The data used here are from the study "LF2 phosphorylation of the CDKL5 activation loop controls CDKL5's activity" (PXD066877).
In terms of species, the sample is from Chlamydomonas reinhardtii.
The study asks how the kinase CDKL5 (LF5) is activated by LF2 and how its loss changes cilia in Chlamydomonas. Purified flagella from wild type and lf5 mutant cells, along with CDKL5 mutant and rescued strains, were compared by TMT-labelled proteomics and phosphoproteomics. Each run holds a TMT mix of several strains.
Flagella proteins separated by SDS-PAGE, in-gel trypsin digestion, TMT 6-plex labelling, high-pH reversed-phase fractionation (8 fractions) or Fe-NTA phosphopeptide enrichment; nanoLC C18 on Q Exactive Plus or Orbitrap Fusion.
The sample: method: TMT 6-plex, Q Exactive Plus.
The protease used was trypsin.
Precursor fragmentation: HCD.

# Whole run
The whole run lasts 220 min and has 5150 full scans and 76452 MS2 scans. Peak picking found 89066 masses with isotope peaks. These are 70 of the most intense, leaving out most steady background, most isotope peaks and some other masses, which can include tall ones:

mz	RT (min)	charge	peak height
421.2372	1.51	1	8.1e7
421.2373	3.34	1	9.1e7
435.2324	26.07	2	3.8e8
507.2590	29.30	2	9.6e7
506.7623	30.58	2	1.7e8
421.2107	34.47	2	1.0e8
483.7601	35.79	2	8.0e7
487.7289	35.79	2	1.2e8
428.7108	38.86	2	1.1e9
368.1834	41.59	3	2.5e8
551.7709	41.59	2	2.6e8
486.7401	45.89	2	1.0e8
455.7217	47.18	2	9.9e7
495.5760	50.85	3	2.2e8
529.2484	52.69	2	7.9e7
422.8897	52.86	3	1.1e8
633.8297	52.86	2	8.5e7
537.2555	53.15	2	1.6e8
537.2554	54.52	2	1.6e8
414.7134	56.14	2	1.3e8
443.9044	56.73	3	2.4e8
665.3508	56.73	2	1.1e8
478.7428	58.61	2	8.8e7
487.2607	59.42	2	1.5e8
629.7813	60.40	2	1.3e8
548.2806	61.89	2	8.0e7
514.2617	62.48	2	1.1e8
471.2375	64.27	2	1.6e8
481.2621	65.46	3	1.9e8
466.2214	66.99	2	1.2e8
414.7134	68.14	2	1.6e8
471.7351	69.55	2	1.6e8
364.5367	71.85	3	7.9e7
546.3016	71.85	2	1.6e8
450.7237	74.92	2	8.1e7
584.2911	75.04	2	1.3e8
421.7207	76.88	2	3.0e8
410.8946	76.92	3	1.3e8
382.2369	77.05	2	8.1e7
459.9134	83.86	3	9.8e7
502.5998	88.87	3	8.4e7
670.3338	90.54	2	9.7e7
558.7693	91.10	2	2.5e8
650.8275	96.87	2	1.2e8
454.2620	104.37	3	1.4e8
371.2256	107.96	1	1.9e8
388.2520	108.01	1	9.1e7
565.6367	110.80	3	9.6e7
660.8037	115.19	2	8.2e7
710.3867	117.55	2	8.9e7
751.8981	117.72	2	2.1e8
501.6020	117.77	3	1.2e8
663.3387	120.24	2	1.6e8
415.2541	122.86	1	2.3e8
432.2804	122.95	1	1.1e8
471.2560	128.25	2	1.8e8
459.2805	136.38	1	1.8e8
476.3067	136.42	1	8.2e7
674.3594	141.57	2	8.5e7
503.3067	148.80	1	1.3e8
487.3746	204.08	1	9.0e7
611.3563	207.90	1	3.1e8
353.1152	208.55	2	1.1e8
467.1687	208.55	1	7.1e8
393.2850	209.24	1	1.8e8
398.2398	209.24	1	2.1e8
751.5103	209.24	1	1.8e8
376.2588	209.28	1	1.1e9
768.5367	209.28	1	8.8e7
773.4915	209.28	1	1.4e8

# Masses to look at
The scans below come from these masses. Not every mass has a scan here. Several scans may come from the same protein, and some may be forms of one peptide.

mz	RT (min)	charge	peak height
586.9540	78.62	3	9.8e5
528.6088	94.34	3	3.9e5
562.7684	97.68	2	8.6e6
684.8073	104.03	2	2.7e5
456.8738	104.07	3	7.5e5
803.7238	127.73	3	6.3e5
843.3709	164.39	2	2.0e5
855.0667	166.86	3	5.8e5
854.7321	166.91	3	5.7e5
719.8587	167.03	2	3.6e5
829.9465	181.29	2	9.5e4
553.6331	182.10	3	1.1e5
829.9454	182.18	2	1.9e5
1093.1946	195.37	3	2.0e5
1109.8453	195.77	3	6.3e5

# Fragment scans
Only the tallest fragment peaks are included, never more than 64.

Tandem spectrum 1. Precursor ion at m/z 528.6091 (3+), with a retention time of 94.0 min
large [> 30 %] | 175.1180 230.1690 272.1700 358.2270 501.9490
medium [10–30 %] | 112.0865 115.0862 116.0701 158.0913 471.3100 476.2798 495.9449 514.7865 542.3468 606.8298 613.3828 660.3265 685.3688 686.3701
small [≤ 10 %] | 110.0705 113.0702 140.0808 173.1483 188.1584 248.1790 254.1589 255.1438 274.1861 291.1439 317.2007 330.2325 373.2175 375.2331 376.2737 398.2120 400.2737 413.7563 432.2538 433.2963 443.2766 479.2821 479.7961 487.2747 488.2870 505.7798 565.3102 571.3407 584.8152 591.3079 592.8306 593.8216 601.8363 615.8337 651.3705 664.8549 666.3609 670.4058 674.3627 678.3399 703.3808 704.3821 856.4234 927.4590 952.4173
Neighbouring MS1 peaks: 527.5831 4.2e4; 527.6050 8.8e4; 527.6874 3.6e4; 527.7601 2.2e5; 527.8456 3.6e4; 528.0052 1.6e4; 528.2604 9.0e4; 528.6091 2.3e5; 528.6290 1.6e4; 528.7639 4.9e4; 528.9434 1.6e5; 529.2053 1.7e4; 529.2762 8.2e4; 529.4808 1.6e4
Identified fragments:
112.0865 → Imm-R-NH3
158.0913 → y1-NH3
175.1180 → y1
230.1690 → whole tag
274.1861 → y2
330.2325 → a1
358.2270 → b1
375.2331 → y3
413.7563 → b6++
471.3100 → b2
476.2798 → y4
495.9449 → precursor-H3PO4+++
505.7798 → b8-H3PO4++
542.3468 → b3
591.3079 → y5
606.8298 → b10-H3PO4++
613.3828 → b4
660.3265 → y6-H3PO4
670.4058 → b5
Peptide call: [TMT6plex]-QLAAGRS[Phospho]DTTVR [confident, 99%]
Protein: NACHT domain-containing protein (CHLRE_17g723450v5, A0A2K3CQG1)

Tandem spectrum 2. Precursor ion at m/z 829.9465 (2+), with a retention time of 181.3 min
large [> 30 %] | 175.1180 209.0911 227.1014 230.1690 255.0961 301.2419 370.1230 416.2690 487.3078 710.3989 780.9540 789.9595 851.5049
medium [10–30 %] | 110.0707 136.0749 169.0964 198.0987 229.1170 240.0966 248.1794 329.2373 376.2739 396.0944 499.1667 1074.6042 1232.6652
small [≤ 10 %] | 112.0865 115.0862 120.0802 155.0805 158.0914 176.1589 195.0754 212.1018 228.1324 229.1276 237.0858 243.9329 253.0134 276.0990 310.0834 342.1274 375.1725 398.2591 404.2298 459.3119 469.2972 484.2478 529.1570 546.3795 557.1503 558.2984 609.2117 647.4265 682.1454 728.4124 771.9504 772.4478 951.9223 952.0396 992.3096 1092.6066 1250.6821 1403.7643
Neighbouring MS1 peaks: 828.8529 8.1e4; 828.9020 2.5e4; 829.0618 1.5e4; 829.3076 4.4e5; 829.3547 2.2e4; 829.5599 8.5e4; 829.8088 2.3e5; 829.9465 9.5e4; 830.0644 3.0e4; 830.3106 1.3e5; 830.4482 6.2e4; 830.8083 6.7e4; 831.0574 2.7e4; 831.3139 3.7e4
Identified fragments:
112.0865 → Imm-R-NH3
158.0914 → y1-NH3
175.1180 → y1
229.1276 → y2-NH3
230.1690 → whole tag
301.2419 → a1
329.2373 → b1
398.2591 → b2-H2O
416.2690 → b2
459.3119 → a3
469.2972 → b3-H2O
487.3078 → b3
710.3989 → b6-H3PO4
780.9540 → precursor-H3PO4++
851.5049 → y9
1074.6042 → b10-H3PO4
1232.6652 → y14-H3PO4
Peptide call: [TMT6plex]-VSAPGS[Phospho]PPLGAGLAR [probable, 90%]
Protein: CBS domain-containing protein (CHLRE_02g112600v5, A0A2K3E328)

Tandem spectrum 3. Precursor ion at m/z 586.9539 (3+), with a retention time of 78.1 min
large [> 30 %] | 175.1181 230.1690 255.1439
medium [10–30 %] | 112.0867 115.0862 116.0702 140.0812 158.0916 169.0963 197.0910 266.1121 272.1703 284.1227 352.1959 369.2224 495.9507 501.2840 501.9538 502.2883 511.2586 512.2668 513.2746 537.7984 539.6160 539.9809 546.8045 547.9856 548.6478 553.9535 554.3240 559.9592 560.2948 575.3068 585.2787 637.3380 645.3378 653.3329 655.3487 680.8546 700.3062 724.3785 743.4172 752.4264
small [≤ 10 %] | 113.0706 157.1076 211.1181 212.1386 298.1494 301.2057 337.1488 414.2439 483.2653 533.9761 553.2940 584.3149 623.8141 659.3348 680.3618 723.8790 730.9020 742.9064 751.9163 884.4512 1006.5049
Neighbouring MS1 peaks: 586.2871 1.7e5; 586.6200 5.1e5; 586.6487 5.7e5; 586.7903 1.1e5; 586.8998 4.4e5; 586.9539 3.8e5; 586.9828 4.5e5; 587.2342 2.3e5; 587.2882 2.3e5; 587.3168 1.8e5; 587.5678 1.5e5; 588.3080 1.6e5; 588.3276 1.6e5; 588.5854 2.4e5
Identified fragments:
112.0867 → Imm-R-NH3
157.1076 → y1-H2O
158.0916 → y1-NH3
175.1181 → y1
230.1690 → whole tag
255.1439 → y2-NH3
272.1703 → y2
352.1959 → y3-NH3
369.2224 → y3
584.3149 → b4
1006.5049 → b10-H2O
Peptide call: [TMT6plex]-DPAAAAGGSPAS[Phospho]QPPR [possible, 50%]; [TMT6plex]-DPAAAAGGS[Phospho]PASQPPR [unlikely, 30%]; anything else [unlikely, 20%]
Protein: Small acidic protein-like domain-containing protein (CHLRE_13g604600v5, A0A2K3D1C1), if the peptide is right

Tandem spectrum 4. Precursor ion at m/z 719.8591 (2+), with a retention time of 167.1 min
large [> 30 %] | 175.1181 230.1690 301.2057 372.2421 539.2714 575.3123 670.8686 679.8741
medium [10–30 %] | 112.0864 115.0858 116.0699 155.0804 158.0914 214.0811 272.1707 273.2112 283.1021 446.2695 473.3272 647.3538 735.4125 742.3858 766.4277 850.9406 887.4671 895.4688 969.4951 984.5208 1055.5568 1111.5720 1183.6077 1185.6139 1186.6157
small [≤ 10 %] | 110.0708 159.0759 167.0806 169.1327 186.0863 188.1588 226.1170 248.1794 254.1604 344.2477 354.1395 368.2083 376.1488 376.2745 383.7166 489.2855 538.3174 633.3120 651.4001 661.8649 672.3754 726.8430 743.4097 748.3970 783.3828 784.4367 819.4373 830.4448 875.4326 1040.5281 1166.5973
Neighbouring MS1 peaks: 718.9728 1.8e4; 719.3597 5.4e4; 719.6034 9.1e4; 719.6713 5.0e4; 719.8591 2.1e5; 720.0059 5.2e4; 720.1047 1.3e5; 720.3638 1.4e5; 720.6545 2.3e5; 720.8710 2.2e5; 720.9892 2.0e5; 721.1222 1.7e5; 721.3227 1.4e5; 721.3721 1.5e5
Identified fragments:
112.0864 → Imm-R-NH3
158.0914 → y1-NH3
159.0759 → int(SA)
175.1181 → y1
230.1690 → whole tag
273.2112 → a1
301.2057 → b1
344.2477 → a2
372.2421 → b2
446.2695 → y4
538.3174 → b4-H3PO4
575.3123 → y5
651.4001 → b5-H3PO4
670.8686 → precursor-H3PO4++
766.4277 → b6-H3PO4
895.4688 → b7-H3PO4
969.4951 → y9-H3PO4
1040.5281 → y10-H3PO4
Peptide call: [TMT6plex]-AAPS[Phospho]LDELSAR [probable, 95%]
Protein: NACHT domain-containing protein (CHLRE_17g723450v5, A0A2K3CQG1)

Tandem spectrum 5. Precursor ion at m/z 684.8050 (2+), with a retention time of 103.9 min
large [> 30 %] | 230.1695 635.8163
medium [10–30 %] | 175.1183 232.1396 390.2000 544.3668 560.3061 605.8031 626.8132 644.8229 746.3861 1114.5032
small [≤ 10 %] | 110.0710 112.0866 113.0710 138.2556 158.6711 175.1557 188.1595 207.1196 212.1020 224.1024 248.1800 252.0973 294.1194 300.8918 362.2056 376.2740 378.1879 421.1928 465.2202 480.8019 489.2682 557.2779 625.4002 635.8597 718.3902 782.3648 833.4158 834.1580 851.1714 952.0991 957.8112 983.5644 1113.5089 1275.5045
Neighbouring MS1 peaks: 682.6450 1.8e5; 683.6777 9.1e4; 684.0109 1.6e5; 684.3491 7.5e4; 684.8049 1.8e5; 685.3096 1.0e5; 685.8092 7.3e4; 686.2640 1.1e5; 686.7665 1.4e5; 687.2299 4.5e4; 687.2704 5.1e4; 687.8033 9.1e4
Identified fragments:
110.0710 → Imm-H
112.0866 → Imm-R-NH3
175.1183 → y1
230.1695 → whole tag
232.1396 → y2
362.2056 → a1
390.2000 → b1
489.2682 → b2
560.3061 → b3
635.8163 → precursor-H3PO4++
718.3902 → a4
746.3861 → b4
782.3648 → y7-H3PO4
833.4158 → b5
Peptide call: [TMT6plex]-C[Carbamidomethyl]VAWSHS[Phospho]GR [confident, 98%]
Protein: NACHT domain-containing protein (CHLRE_17g723450v5, A0A2K3CQG1)

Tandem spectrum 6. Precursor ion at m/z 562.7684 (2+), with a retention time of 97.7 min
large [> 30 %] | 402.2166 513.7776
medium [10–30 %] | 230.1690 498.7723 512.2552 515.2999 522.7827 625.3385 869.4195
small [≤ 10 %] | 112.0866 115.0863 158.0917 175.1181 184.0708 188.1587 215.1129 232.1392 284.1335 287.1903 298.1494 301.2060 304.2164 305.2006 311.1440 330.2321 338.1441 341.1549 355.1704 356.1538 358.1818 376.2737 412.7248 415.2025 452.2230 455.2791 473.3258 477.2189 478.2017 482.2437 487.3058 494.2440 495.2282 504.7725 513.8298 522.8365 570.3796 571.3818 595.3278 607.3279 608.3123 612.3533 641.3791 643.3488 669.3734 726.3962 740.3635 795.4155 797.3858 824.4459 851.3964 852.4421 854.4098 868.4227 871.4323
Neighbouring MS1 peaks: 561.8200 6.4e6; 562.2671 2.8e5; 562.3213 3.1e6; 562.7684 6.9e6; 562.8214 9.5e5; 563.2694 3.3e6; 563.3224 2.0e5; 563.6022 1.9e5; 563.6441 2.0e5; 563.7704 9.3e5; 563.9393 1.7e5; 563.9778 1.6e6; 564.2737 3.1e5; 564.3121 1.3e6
Identified fragments:
112.0866 → Imm-R-NH3
158.0917 → y1-NH3
175.1181 → y1
215.1129 → y2-NH3
230.1690 → whole tag
232.1392 → y2
287.1903 → b1
358.1818 → y4-H3PO4
402.2166 → b2
415.2025 → y5-H3PO4
487.3058 → a3
512.2552 → y6-H3PO4
513.7776 → precursor-H3PO4++
515.2999 → b3
612.3533 → b4
625.3385 → y7-H3PO4
641.3791 → a5
669.3734 → b5
726.3962 → b6
740.3635 → y8-H3PO4
795.4155 → b7-H3PO4
852.4421 → b8-H3PO4
Peptide call: [TMT6plex]-GDLPGGS[Phospho]GR [confident, 99%]
Protein: NACHT domain-containing protein (CHLRE_17g723450v5, A0A2K3CQG1)

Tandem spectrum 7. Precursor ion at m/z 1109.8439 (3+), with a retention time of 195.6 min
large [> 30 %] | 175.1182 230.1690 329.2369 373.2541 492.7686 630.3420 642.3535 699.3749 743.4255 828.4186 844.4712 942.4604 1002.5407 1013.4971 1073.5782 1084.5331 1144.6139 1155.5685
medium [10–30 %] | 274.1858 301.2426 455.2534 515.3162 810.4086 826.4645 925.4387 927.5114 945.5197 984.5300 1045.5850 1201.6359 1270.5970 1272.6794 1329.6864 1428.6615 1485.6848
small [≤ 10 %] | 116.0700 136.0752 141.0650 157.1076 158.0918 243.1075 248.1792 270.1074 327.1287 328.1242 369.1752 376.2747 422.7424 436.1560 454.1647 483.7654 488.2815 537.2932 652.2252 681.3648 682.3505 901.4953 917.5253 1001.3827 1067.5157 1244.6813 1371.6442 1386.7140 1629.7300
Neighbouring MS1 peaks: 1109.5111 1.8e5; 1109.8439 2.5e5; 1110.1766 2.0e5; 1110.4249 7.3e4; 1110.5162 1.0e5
Identified fragments:
157.1076 → y1-H2O
158.0918 → y1-NH3
175.1182 → y1
230.1690 → whole tag
243.1075 → int(GAGG)
270.1074 → int(PGD)
274.1858 → y2
301.2426 → a1
327.1287 → int(GPGD)
329.2369 → b1
369.1752 → int(PGDV)
373.2541 → y3
488.2815 → y4
515.3162 → b2
630.3420 → b3
642.3535 → y6
681.3648 → y7-H2O
682.3505 → y7-NH3
699.3749 → y7
743.4255 → b4
810.4086 → y8-H2O
826.4645 → b5-H2O
828.4186 → y8
844.4712 → b5
917.5253 → a6
925.4387 → y9-NH3
927.5114 → b6-H2O
942.4604 → y9
945.5197 → b6
984.5300 → b7-H2O
1002.5407 → b7
1013.4971 → y10
1045.5850 → a8
1067.5157 → y11-NH3
1073.5782 → b8
1084.5331 → y11
1144.6139 → b9
1155.5685 → y12
1201.6359 → b10
1244.6813 → a11
1270.5970 → y13
1272.6794 → b11
1329.6864 → b12
1371.6442 → y14
1386.7140 → b13
1428.6615 → y15
1485.6848 → y16
1629.7300 → y18
Peptide call: [TMT6plex]-VWDLTTGAAGAGGS[Phospho]GSGSGGTDAAANEGPGDVVR at M+1 [possible, 45%]; [TMT6plex]-VWDLTTGAAGAGGSGS[Phospho]GSGGTDAAANEGPGDVVR at M+1 [possible, 40%]; [TMT6plex]-VWDLTTGAAGAGGSGSGS[Phospho]GGTDAAANEGPGDVVR at M+1 [unlikely, 10%]
Protein: NACHT domain-containing protein (CHLRE_17g723450v5, A0A2K3CQG1)

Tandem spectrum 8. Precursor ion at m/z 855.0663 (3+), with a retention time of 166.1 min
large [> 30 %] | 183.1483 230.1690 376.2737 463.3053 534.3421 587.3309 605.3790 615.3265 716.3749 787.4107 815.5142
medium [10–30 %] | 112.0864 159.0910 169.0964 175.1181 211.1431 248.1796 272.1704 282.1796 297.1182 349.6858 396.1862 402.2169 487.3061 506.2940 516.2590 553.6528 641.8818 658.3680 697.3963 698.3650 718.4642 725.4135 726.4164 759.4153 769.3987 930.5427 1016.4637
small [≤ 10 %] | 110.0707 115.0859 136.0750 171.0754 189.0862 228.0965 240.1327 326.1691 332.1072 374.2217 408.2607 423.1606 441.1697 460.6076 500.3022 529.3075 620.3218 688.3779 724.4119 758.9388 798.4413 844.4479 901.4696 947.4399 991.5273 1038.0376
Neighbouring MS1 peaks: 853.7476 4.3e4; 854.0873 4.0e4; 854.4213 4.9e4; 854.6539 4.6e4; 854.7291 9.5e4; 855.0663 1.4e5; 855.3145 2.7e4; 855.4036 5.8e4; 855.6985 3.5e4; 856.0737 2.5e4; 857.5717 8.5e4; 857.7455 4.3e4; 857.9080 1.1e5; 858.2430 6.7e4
Identified fragments:
171.0754 → int(TS-H2O)
183.1483 → int(PL-CO)
189.0862 → int(TS)
211.1431 → int(PL)
230.1690 → whole tag
282.1796 → int(PLA)
326.1691 → int(DPL)
332.1072 → int(SED)
374.2217 → a2
376.2737 → y1
402.2169 → b2
408.2607 → y6++
463.3053 → y2
516.2590 → b3
534.3421 → y3
587.3309 → a4
605.3790 → y4
615.3265 → b4
688.3779 → a5
698.3650 → b5-H2O
716.3749 → b5
718.4642 → y5
759.4153 → a6
769.3987 → b6-H2O
787.4107 → b6
815.5142 → y6
930.5427 → y7
947.4399 → b7
1016.4637 → b8-H3PO4
Peptide call: [TMT6plex]-GDNVTAC[Carbamidomethyl]S[Phospho]GSGTSEDPLAASK[TMT6plex] at M+1 [possible, 45%]; [TMT6plex]-GDNVTAC[Carbamidomethyl]SGS[Phospho]GTSEDPLAASK[TMT6plex] at M+1 [unlikely, 25%]; [TMT6plex]-GDNVTAC[Carbamidomethyl]SGSGT[Phospho]SEDPLAASK[TMT6plex] at M+1 [unlikely, 15%]; [TMT6plex]-GDNVTAC[Carbamidomethyl]SGSGTS[Phospho]EDPLAASK[TMT6plex] at M+1 [unlikely, 15%]
Protein: NACHT domain-containing protein (CHLRE_17g723450v5, A0A2K3CQG1)

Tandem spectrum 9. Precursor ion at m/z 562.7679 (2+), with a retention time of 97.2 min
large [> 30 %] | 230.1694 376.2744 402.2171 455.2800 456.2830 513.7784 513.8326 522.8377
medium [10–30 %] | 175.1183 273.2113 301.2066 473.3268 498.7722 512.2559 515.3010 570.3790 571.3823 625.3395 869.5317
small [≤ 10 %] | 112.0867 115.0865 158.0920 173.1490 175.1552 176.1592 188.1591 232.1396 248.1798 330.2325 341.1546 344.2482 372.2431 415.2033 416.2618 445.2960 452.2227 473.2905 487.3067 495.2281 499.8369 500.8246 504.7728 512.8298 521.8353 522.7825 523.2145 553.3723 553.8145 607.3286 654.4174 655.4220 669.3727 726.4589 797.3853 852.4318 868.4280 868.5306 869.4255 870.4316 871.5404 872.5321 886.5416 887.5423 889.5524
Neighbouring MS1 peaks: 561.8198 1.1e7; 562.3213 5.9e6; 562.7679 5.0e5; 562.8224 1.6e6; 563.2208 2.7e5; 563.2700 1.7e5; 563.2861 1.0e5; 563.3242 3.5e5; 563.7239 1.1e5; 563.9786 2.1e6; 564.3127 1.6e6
The same precursor as scan 6. Shared peaks include that scan's b2, b3, b5, y1 and y2.
Identified fragments:
112.0867 → Imm-R-NH3
158.0920 → y1-NH3
175.1183 → y1
230.1694 → whole tag
232.1396 → y2
402.2171 → b2
415.2033 → y5-H3PO4
487.3067 → a3
512.2559 → y6-H3PO4
513.7784 → precursor-H3PO4++
515.3010 → b3
625.3395 → y7-H3PO4
669.3727 → b5
852.4318 → b8-H3PO4
Peptide call: [TMT6plex]-GDLPGGS[Phospho]GR [confident, 99%]
Protein: NACHT domain-containing protein (CHLRE_17g723450v5, A0A2K3CQG1)

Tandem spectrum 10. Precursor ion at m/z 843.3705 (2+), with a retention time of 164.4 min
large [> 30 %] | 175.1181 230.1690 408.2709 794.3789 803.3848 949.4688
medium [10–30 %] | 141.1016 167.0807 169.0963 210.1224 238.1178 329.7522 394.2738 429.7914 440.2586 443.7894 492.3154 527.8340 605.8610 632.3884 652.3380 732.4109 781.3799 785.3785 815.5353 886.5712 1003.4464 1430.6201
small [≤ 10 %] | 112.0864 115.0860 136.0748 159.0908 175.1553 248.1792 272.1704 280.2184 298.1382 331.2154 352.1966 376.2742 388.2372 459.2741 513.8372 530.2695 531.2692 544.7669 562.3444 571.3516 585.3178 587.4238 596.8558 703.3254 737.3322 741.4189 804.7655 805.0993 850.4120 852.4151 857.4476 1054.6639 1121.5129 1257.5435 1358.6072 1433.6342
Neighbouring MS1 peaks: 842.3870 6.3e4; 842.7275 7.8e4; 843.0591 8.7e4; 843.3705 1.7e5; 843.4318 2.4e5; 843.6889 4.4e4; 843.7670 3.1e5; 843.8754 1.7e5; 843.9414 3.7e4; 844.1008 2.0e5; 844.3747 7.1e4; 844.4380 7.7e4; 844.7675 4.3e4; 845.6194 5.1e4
Identified fragments:
112.0864 → Imm-R-NH3
159.0908 → Imm-W
175.1181 → y1
230.1690 → whole tag
331.2154 → b1
388.2372 → b2
459.2741 → b3
585.3178 → b5-H3PO4
703.3254 → y8
794.3789 → precursor-H3PO4++
1003.4464 → y11
1257.5435 → y15-H3PO4
Peptide call: [TMT6plex]-TGAGS[Phospho]GGWGGGGGGWR [probable, 90%]
Protein: ERD4-related membrane protein (CHLRE_08g360564v5, A0A2K3DGI4)

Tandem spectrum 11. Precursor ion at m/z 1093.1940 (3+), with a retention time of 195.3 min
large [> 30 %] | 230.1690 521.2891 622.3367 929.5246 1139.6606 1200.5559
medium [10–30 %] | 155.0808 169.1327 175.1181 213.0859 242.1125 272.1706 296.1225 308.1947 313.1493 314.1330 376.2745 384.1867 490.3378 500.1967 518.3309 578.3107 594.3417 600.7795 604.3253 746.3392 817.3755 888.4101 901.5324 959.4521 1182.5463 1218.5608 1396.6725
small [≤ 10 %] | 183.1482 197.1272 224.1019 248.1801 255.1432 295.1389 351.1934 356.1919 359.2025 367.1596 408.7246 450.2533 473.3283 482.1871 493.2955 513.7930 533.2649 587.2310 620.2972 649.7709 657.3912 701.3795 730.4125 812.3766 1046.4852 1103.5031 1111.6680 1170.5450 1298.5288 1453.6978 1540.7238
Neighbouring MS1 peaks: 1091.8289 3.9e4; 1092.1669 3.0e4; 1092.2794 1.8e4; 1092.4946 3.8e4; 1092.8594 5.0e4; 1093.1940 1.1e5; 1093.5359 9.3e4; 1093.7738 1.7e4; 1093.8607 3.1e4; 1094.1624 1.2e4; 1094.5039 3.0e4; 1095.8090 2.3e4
Identified fragments:
155.0808 → int(GP)
169.1327 → int(PV-CO)
175.1181 → y1
197.1272 → int(PV)
213.0859 → int(PD)
224.1019 → int(SGP-H2O)
230.1690 → whole tag
242.1125 → int(SGP)
255.1432 → y2-NH3
272.1706 → y2
296.1225 → int(PDT-H2O)
308.1947 → int(PPL)
313.1493 → int(PGSA)
314.1330 → int(PDT)
359.2025 → y3
384.1867 → int(PGSAA)
450.2533 → b2
493.2955 → a3
500.1967 → int(PDTAD)
518.3309 → int(PPLPL)
521.2891 → b3
533.2649 → y5
587.2310 → int(PDTADS)
594.3417 → a4
600.7795 → y14-H3PO4++
604.3253 → b4-H2O
620.2972 → y6
622.3367 → b4
649.7709 → y14++
701.3795 → b5-H2O
746.3392 → y8-H3PO4
817.3755 → y9-H3PO4
888.4101 → y10-H3PO4
901.5324 → a7
929.5246 → b7
959.4521 → y11-H3PO4
1046.4852 → y12-H3PO4
1103.5031 → y13-H3PO4
1111.6680 → a9
1139.6606 → b9
1200.5559 → y14-H3PO4
1298.5288 → y14
1396.6725 → y16-H3PO4
1453.6978 → y17-H3PO4
1540.7238 → y18-H3PO4
Peptide call: [TMT6plex]-YGATPPLPLPDTADSGPVPGSAAAGS[Phospho]SSSSPR at M+1 [probable, 95%]; [TMT6plex]-YGATPPLPLPDTADSGPVPGSAAAGSS[Phospho]SSSPR at M+1 [unlikely, 5%]
Protein: NACHT domain-containing protein (CHLRE_17g723450v5, A0A2K3CQG1)

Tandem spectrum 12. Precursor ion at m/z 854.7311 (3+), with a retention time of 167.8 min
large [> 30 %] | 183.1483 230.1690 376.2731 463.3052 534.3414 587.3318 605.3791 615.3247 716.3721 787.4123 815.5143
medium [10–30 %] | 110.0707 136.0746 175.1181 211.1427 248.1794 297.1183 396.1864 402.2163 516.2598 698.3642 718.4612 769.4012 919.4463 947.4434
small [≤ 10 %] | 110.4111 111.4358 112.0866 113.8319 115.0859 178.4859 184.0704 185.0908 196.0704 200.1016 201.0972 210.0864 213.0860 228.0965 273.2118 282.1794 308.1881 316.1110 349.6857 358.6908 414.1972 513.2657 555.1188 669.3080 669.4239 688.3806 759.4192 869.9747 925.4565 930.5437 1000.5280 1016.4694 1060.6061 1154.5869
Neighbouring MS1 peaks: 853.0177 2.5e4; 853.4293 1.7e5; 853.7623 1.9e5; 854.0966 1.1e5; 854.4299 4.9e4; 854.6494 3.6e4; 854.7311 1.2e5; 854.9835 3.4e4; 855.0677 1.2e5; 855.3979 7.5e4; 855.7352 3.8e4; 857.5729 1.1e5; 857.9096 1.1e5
Identified fragments:
183.1483 → int(PL-CO)
185.0908 → int(DP-CO)
211.1427 → int(PL)
213.0860 → int(DP)
230.1690 → whole tag
282.1794 → int(PLA)
376.2731 → y1
402.2163 → b2
463.3052 → y2
516.2598 → b3
534.3414 → y3
587.3318 → a4
605.3791 → y4
615.3247 → b4
688.3806 → a5
698.3642 → b5-H2O
716.3721 → b5
718.4612 → y5
759.4192 → a6
769.4012 → b6-H2O
787.4123 → b6
815.5143 → y6
919.4463 → a7
930.5437 → y7
947.4434 → b7
1016.4694 → b8-H3PO4
Peptide call: [TMT6plex]-GDNVTAC[Carbamidomethyl]S[Phospho]GSGTSEDPLAASK[TMT6plex] [unlikely, 30%]; [TMT6plex]-GDNVTAC[Carbamidomethyl]SGS[Phospho]GTSEDPLAASK[TMT6plex] [unlikely, 30%]; [TMT6plex]-GDNVTAC[Carbamidomethyl]SGSGTS[Phospho]EDPLAASK[TMT6plex] [unlikely, 20%]; [TMT6plex]-GDNVTAC[Carbamidomethyl]SGSGT[Phospho]SEDPLAASK[TMT6plex] [unlikely, 20%]
Protein: NACHT domain-containing protein (CHLRE_17g723450v5, A0A2K3CQG1)

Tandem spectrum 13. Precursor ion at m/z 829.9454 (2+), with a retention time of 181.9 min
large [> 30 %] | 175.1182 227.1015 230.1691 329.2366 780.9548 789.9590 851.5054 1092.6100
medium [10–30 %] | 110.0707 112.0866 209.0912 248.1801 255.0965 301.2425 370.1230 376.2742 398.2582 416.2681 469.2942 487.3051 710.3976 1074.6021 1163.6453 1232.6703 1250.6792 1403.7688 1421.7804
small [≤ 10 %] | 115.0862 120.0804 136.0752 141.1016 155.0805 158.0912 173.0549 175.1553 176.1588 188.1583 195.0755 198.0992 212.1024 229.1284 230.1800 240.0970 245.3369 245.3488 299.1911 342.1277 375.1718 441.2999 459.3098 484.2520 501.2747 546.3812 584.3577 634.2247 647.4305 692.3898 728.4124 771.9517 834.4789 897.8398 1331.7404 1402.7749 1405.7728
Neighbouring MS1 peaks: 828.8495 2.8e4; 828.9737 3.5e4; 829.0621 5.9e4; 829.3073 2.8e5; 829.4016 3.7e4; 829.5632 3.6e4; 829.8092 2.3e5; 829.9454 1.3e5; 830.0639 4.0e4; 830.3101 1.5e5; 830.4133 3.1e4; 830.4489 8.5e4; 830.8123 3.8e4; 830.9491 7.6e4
Same precursor as scan 2. A modification may sit on another residue here, which would move the fragments between the two sites. Recurring here: scan 2's b1, y1 and y9.
Identified fragments:
112.0866 → Imm-R-NH3
155.0805 → int(PG)
158.0912 → y1-NH3
175.1182 → y1
229.1284 → y2-NH3
230.1691 → whole tag
301.2425 → a1
329.2366 → b1
398.2582 → b2-H3PO4
469.2942 → b3-H3PO4
710.3976 → b6-H3PO4
780.9548 → precursor-H3PO4++
834.4789 → y9-NH3
851.5054 → y9
1074.6021 → b10-H3PO4
1092.6100 → y12
1163.6453 → y13
1232.6703 → y14-H3PO4
Peptide call: [TMT6plex]-VS[Phospho]APGSPPLGAGLAR [confident, 99%]
Protein: CBS domain-containing protein (CHLRE_02g112600v5, A0A2K3E328)

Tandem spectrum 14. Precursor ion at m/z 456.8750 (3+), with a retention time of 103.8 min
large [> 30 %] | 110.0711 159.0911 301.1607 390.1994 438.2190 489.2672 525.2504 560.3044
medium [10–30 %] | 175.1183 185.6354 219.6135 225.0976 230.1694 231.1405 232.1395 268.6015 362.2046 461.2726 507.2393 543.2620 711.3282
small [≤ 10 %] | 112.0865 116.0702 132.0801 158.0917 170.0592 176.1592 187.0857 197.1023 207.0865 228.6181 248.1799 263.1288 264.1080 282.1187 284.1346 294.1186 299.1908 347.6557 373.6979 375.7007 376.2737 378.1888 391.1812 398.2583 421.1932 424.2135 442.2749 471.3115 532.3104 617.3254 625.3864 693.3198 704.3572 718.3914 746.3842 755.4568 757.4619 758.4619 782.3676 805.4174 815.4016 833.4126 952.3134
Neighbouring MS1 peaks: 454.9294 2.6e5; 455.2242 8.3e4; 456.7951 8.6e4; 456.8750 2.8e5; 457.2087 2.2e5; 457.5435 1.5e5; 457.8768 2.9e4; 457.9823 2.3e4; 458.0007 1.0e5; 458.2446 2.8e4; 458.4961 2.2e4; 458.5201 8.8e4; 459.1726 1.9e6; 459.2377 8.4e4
The same neutral mass as scan 5, at another charge and at about the same time. Shared peaks include that scan's b1, b2, b3, b4, b5, y1 and y2.
Identified fragments:
110.0711 → Imm-H
112.0865 → Imm-R-NH3
158.0917 → y1-NH3
159.0911 → Imm-W
175.1183 → y1
197.1023 → int(SH-CO)
207.0865 → int(SH-H2O)
219.6135 → y4-H3PO4++
225.0976 → int(SH)
230.1694 → whole tag
232.1395 → y2
263.1288 → y5-H3PO4++
268.6015 → y4++
294.1186 → y7+++
301.1607 → y3-H3PO4
362.2046 → a1
390.1994 → b1
424.2135 → precursor-H3PO4+++
438.2190 → y4-H3PO4
461.2726 → a2
489.2672 → b2
525.2504 → y5-H3PO4
532.3104 → a3
560.3044 → b3
711.3282 → y6-H3PO4
718.3914 → a4
746.3842 → b4
782.3676 → y7-H3PO4
805.4174 → a5
815.4016 → b5-H2O
833.4126 → b5
Peptide call: [TMT6plex]-C[Carbamidomethyl]VAWSHS[Phospho]GR [confident, 99%]
Protein: NACHT domain-containing protein (CHLRE_17g723450v5, A0A2K3CQG1)

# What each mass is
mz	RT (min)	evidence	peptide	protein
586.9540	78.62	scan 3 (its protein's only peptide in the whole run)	[TMT6plex]-DPAAAAGGSPAS[Phospho]QPPR (only a guess)	Small acidic protein-like domain-containing protein (A0A2K3D1C1), if the peptide is right (rests on one peptide)
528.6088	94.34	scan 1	[TMT6plex]-QLAAGRS[Phospho]DTTVR	NACHT domain-containing protein (A0A2K3CQG1)
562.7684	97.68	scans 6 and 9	[TMT6plex]-GDLPGGS[Phospho]GR	NACHT domain-containing protein (A0A2K3CQG1)
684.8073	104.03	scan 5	[TMT6plex]-C[Carbamidomethyl]VAWSHS[Phospho]GR	NACHT domain-containing protein (A0A2K3CQG1)
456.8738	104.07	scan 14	[TMT6plex]-C[Carbamidomethyl]VAWSHS[Phospho]GR	NACHT domain-containing protein (A0A2K3CQG1)
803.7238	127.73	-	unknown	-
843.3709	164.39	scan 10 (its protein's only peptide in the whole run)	[TMT6plex]-TGAGS[Phospho]GGWGGGGGGWR	ERD4-related membrane protein (A0A2K3DGI4) (rests on one peptide)
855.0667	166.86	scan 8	[TMT6plex]-GDNVTAC[Carbamidomethyl]S[Phospho]GSGTSEDPLAASK[TMT6plex] at M+1 (site uncertain)	NACHT domain-containing protein (A0A2K3CQG1)
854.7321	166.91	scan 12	[TMT6plex]-GDNVTAC[Carbamidomethyl]S[Phospho]GSGTSEDPLAASK[TMT6plex] (site uncertain)	NACHT domain-containing protein (A0A2K3CQG1)
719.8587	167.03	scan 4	[TMT6plex]-AAPS[Phospho]LDELSAR	NACHT domain-containing protein (A0A2K3CQG1)
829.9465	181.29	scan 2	[TMT6plex]-VSAPGS[Phospho]PPLGAGLAR	CBS domain-containing protein (A0A2K3E328)
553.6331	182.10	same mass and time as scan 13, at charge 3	[TMT6plex]-VS[Phospho]APGSPPLGAGLAR	CBS domain-containing protein (A0A2K3E328)
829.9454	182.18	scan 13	[TMT6plex]-VS[Phospho]APGSPPLGAGLAR	CBS domain-containing protein (A0A2K3E328)
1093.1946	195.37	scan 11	[TMT6plex]-YGATPPLPLPDTADSGPVPGSAAAGS[Phospho]SSSSPR at M+1 (site uncertain)	NACHT domain-containing protein (A0A2K3CQG1)
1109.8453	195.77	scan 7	[TMT6plex]-VWDLTTGAAGAGGS[Phospho]GSGSGGTDAAANEGPGDVVR at M+1 (site uncertain)	NACHT domain-containing protein (A0A2K3CQG1)

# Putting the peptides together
- Scans 1, 4, 5, 6, 7, 8, 9, 11, 12 and 14: 7 peptides of NACHT domain-containing protein (CHLRE_17g723450v5, A0A2K3CQG1). These scans cover residues 101-121, 695-726, 1183-1191, 1317-1325, 1337-1382 and 1654-1664 of its 1807 residues.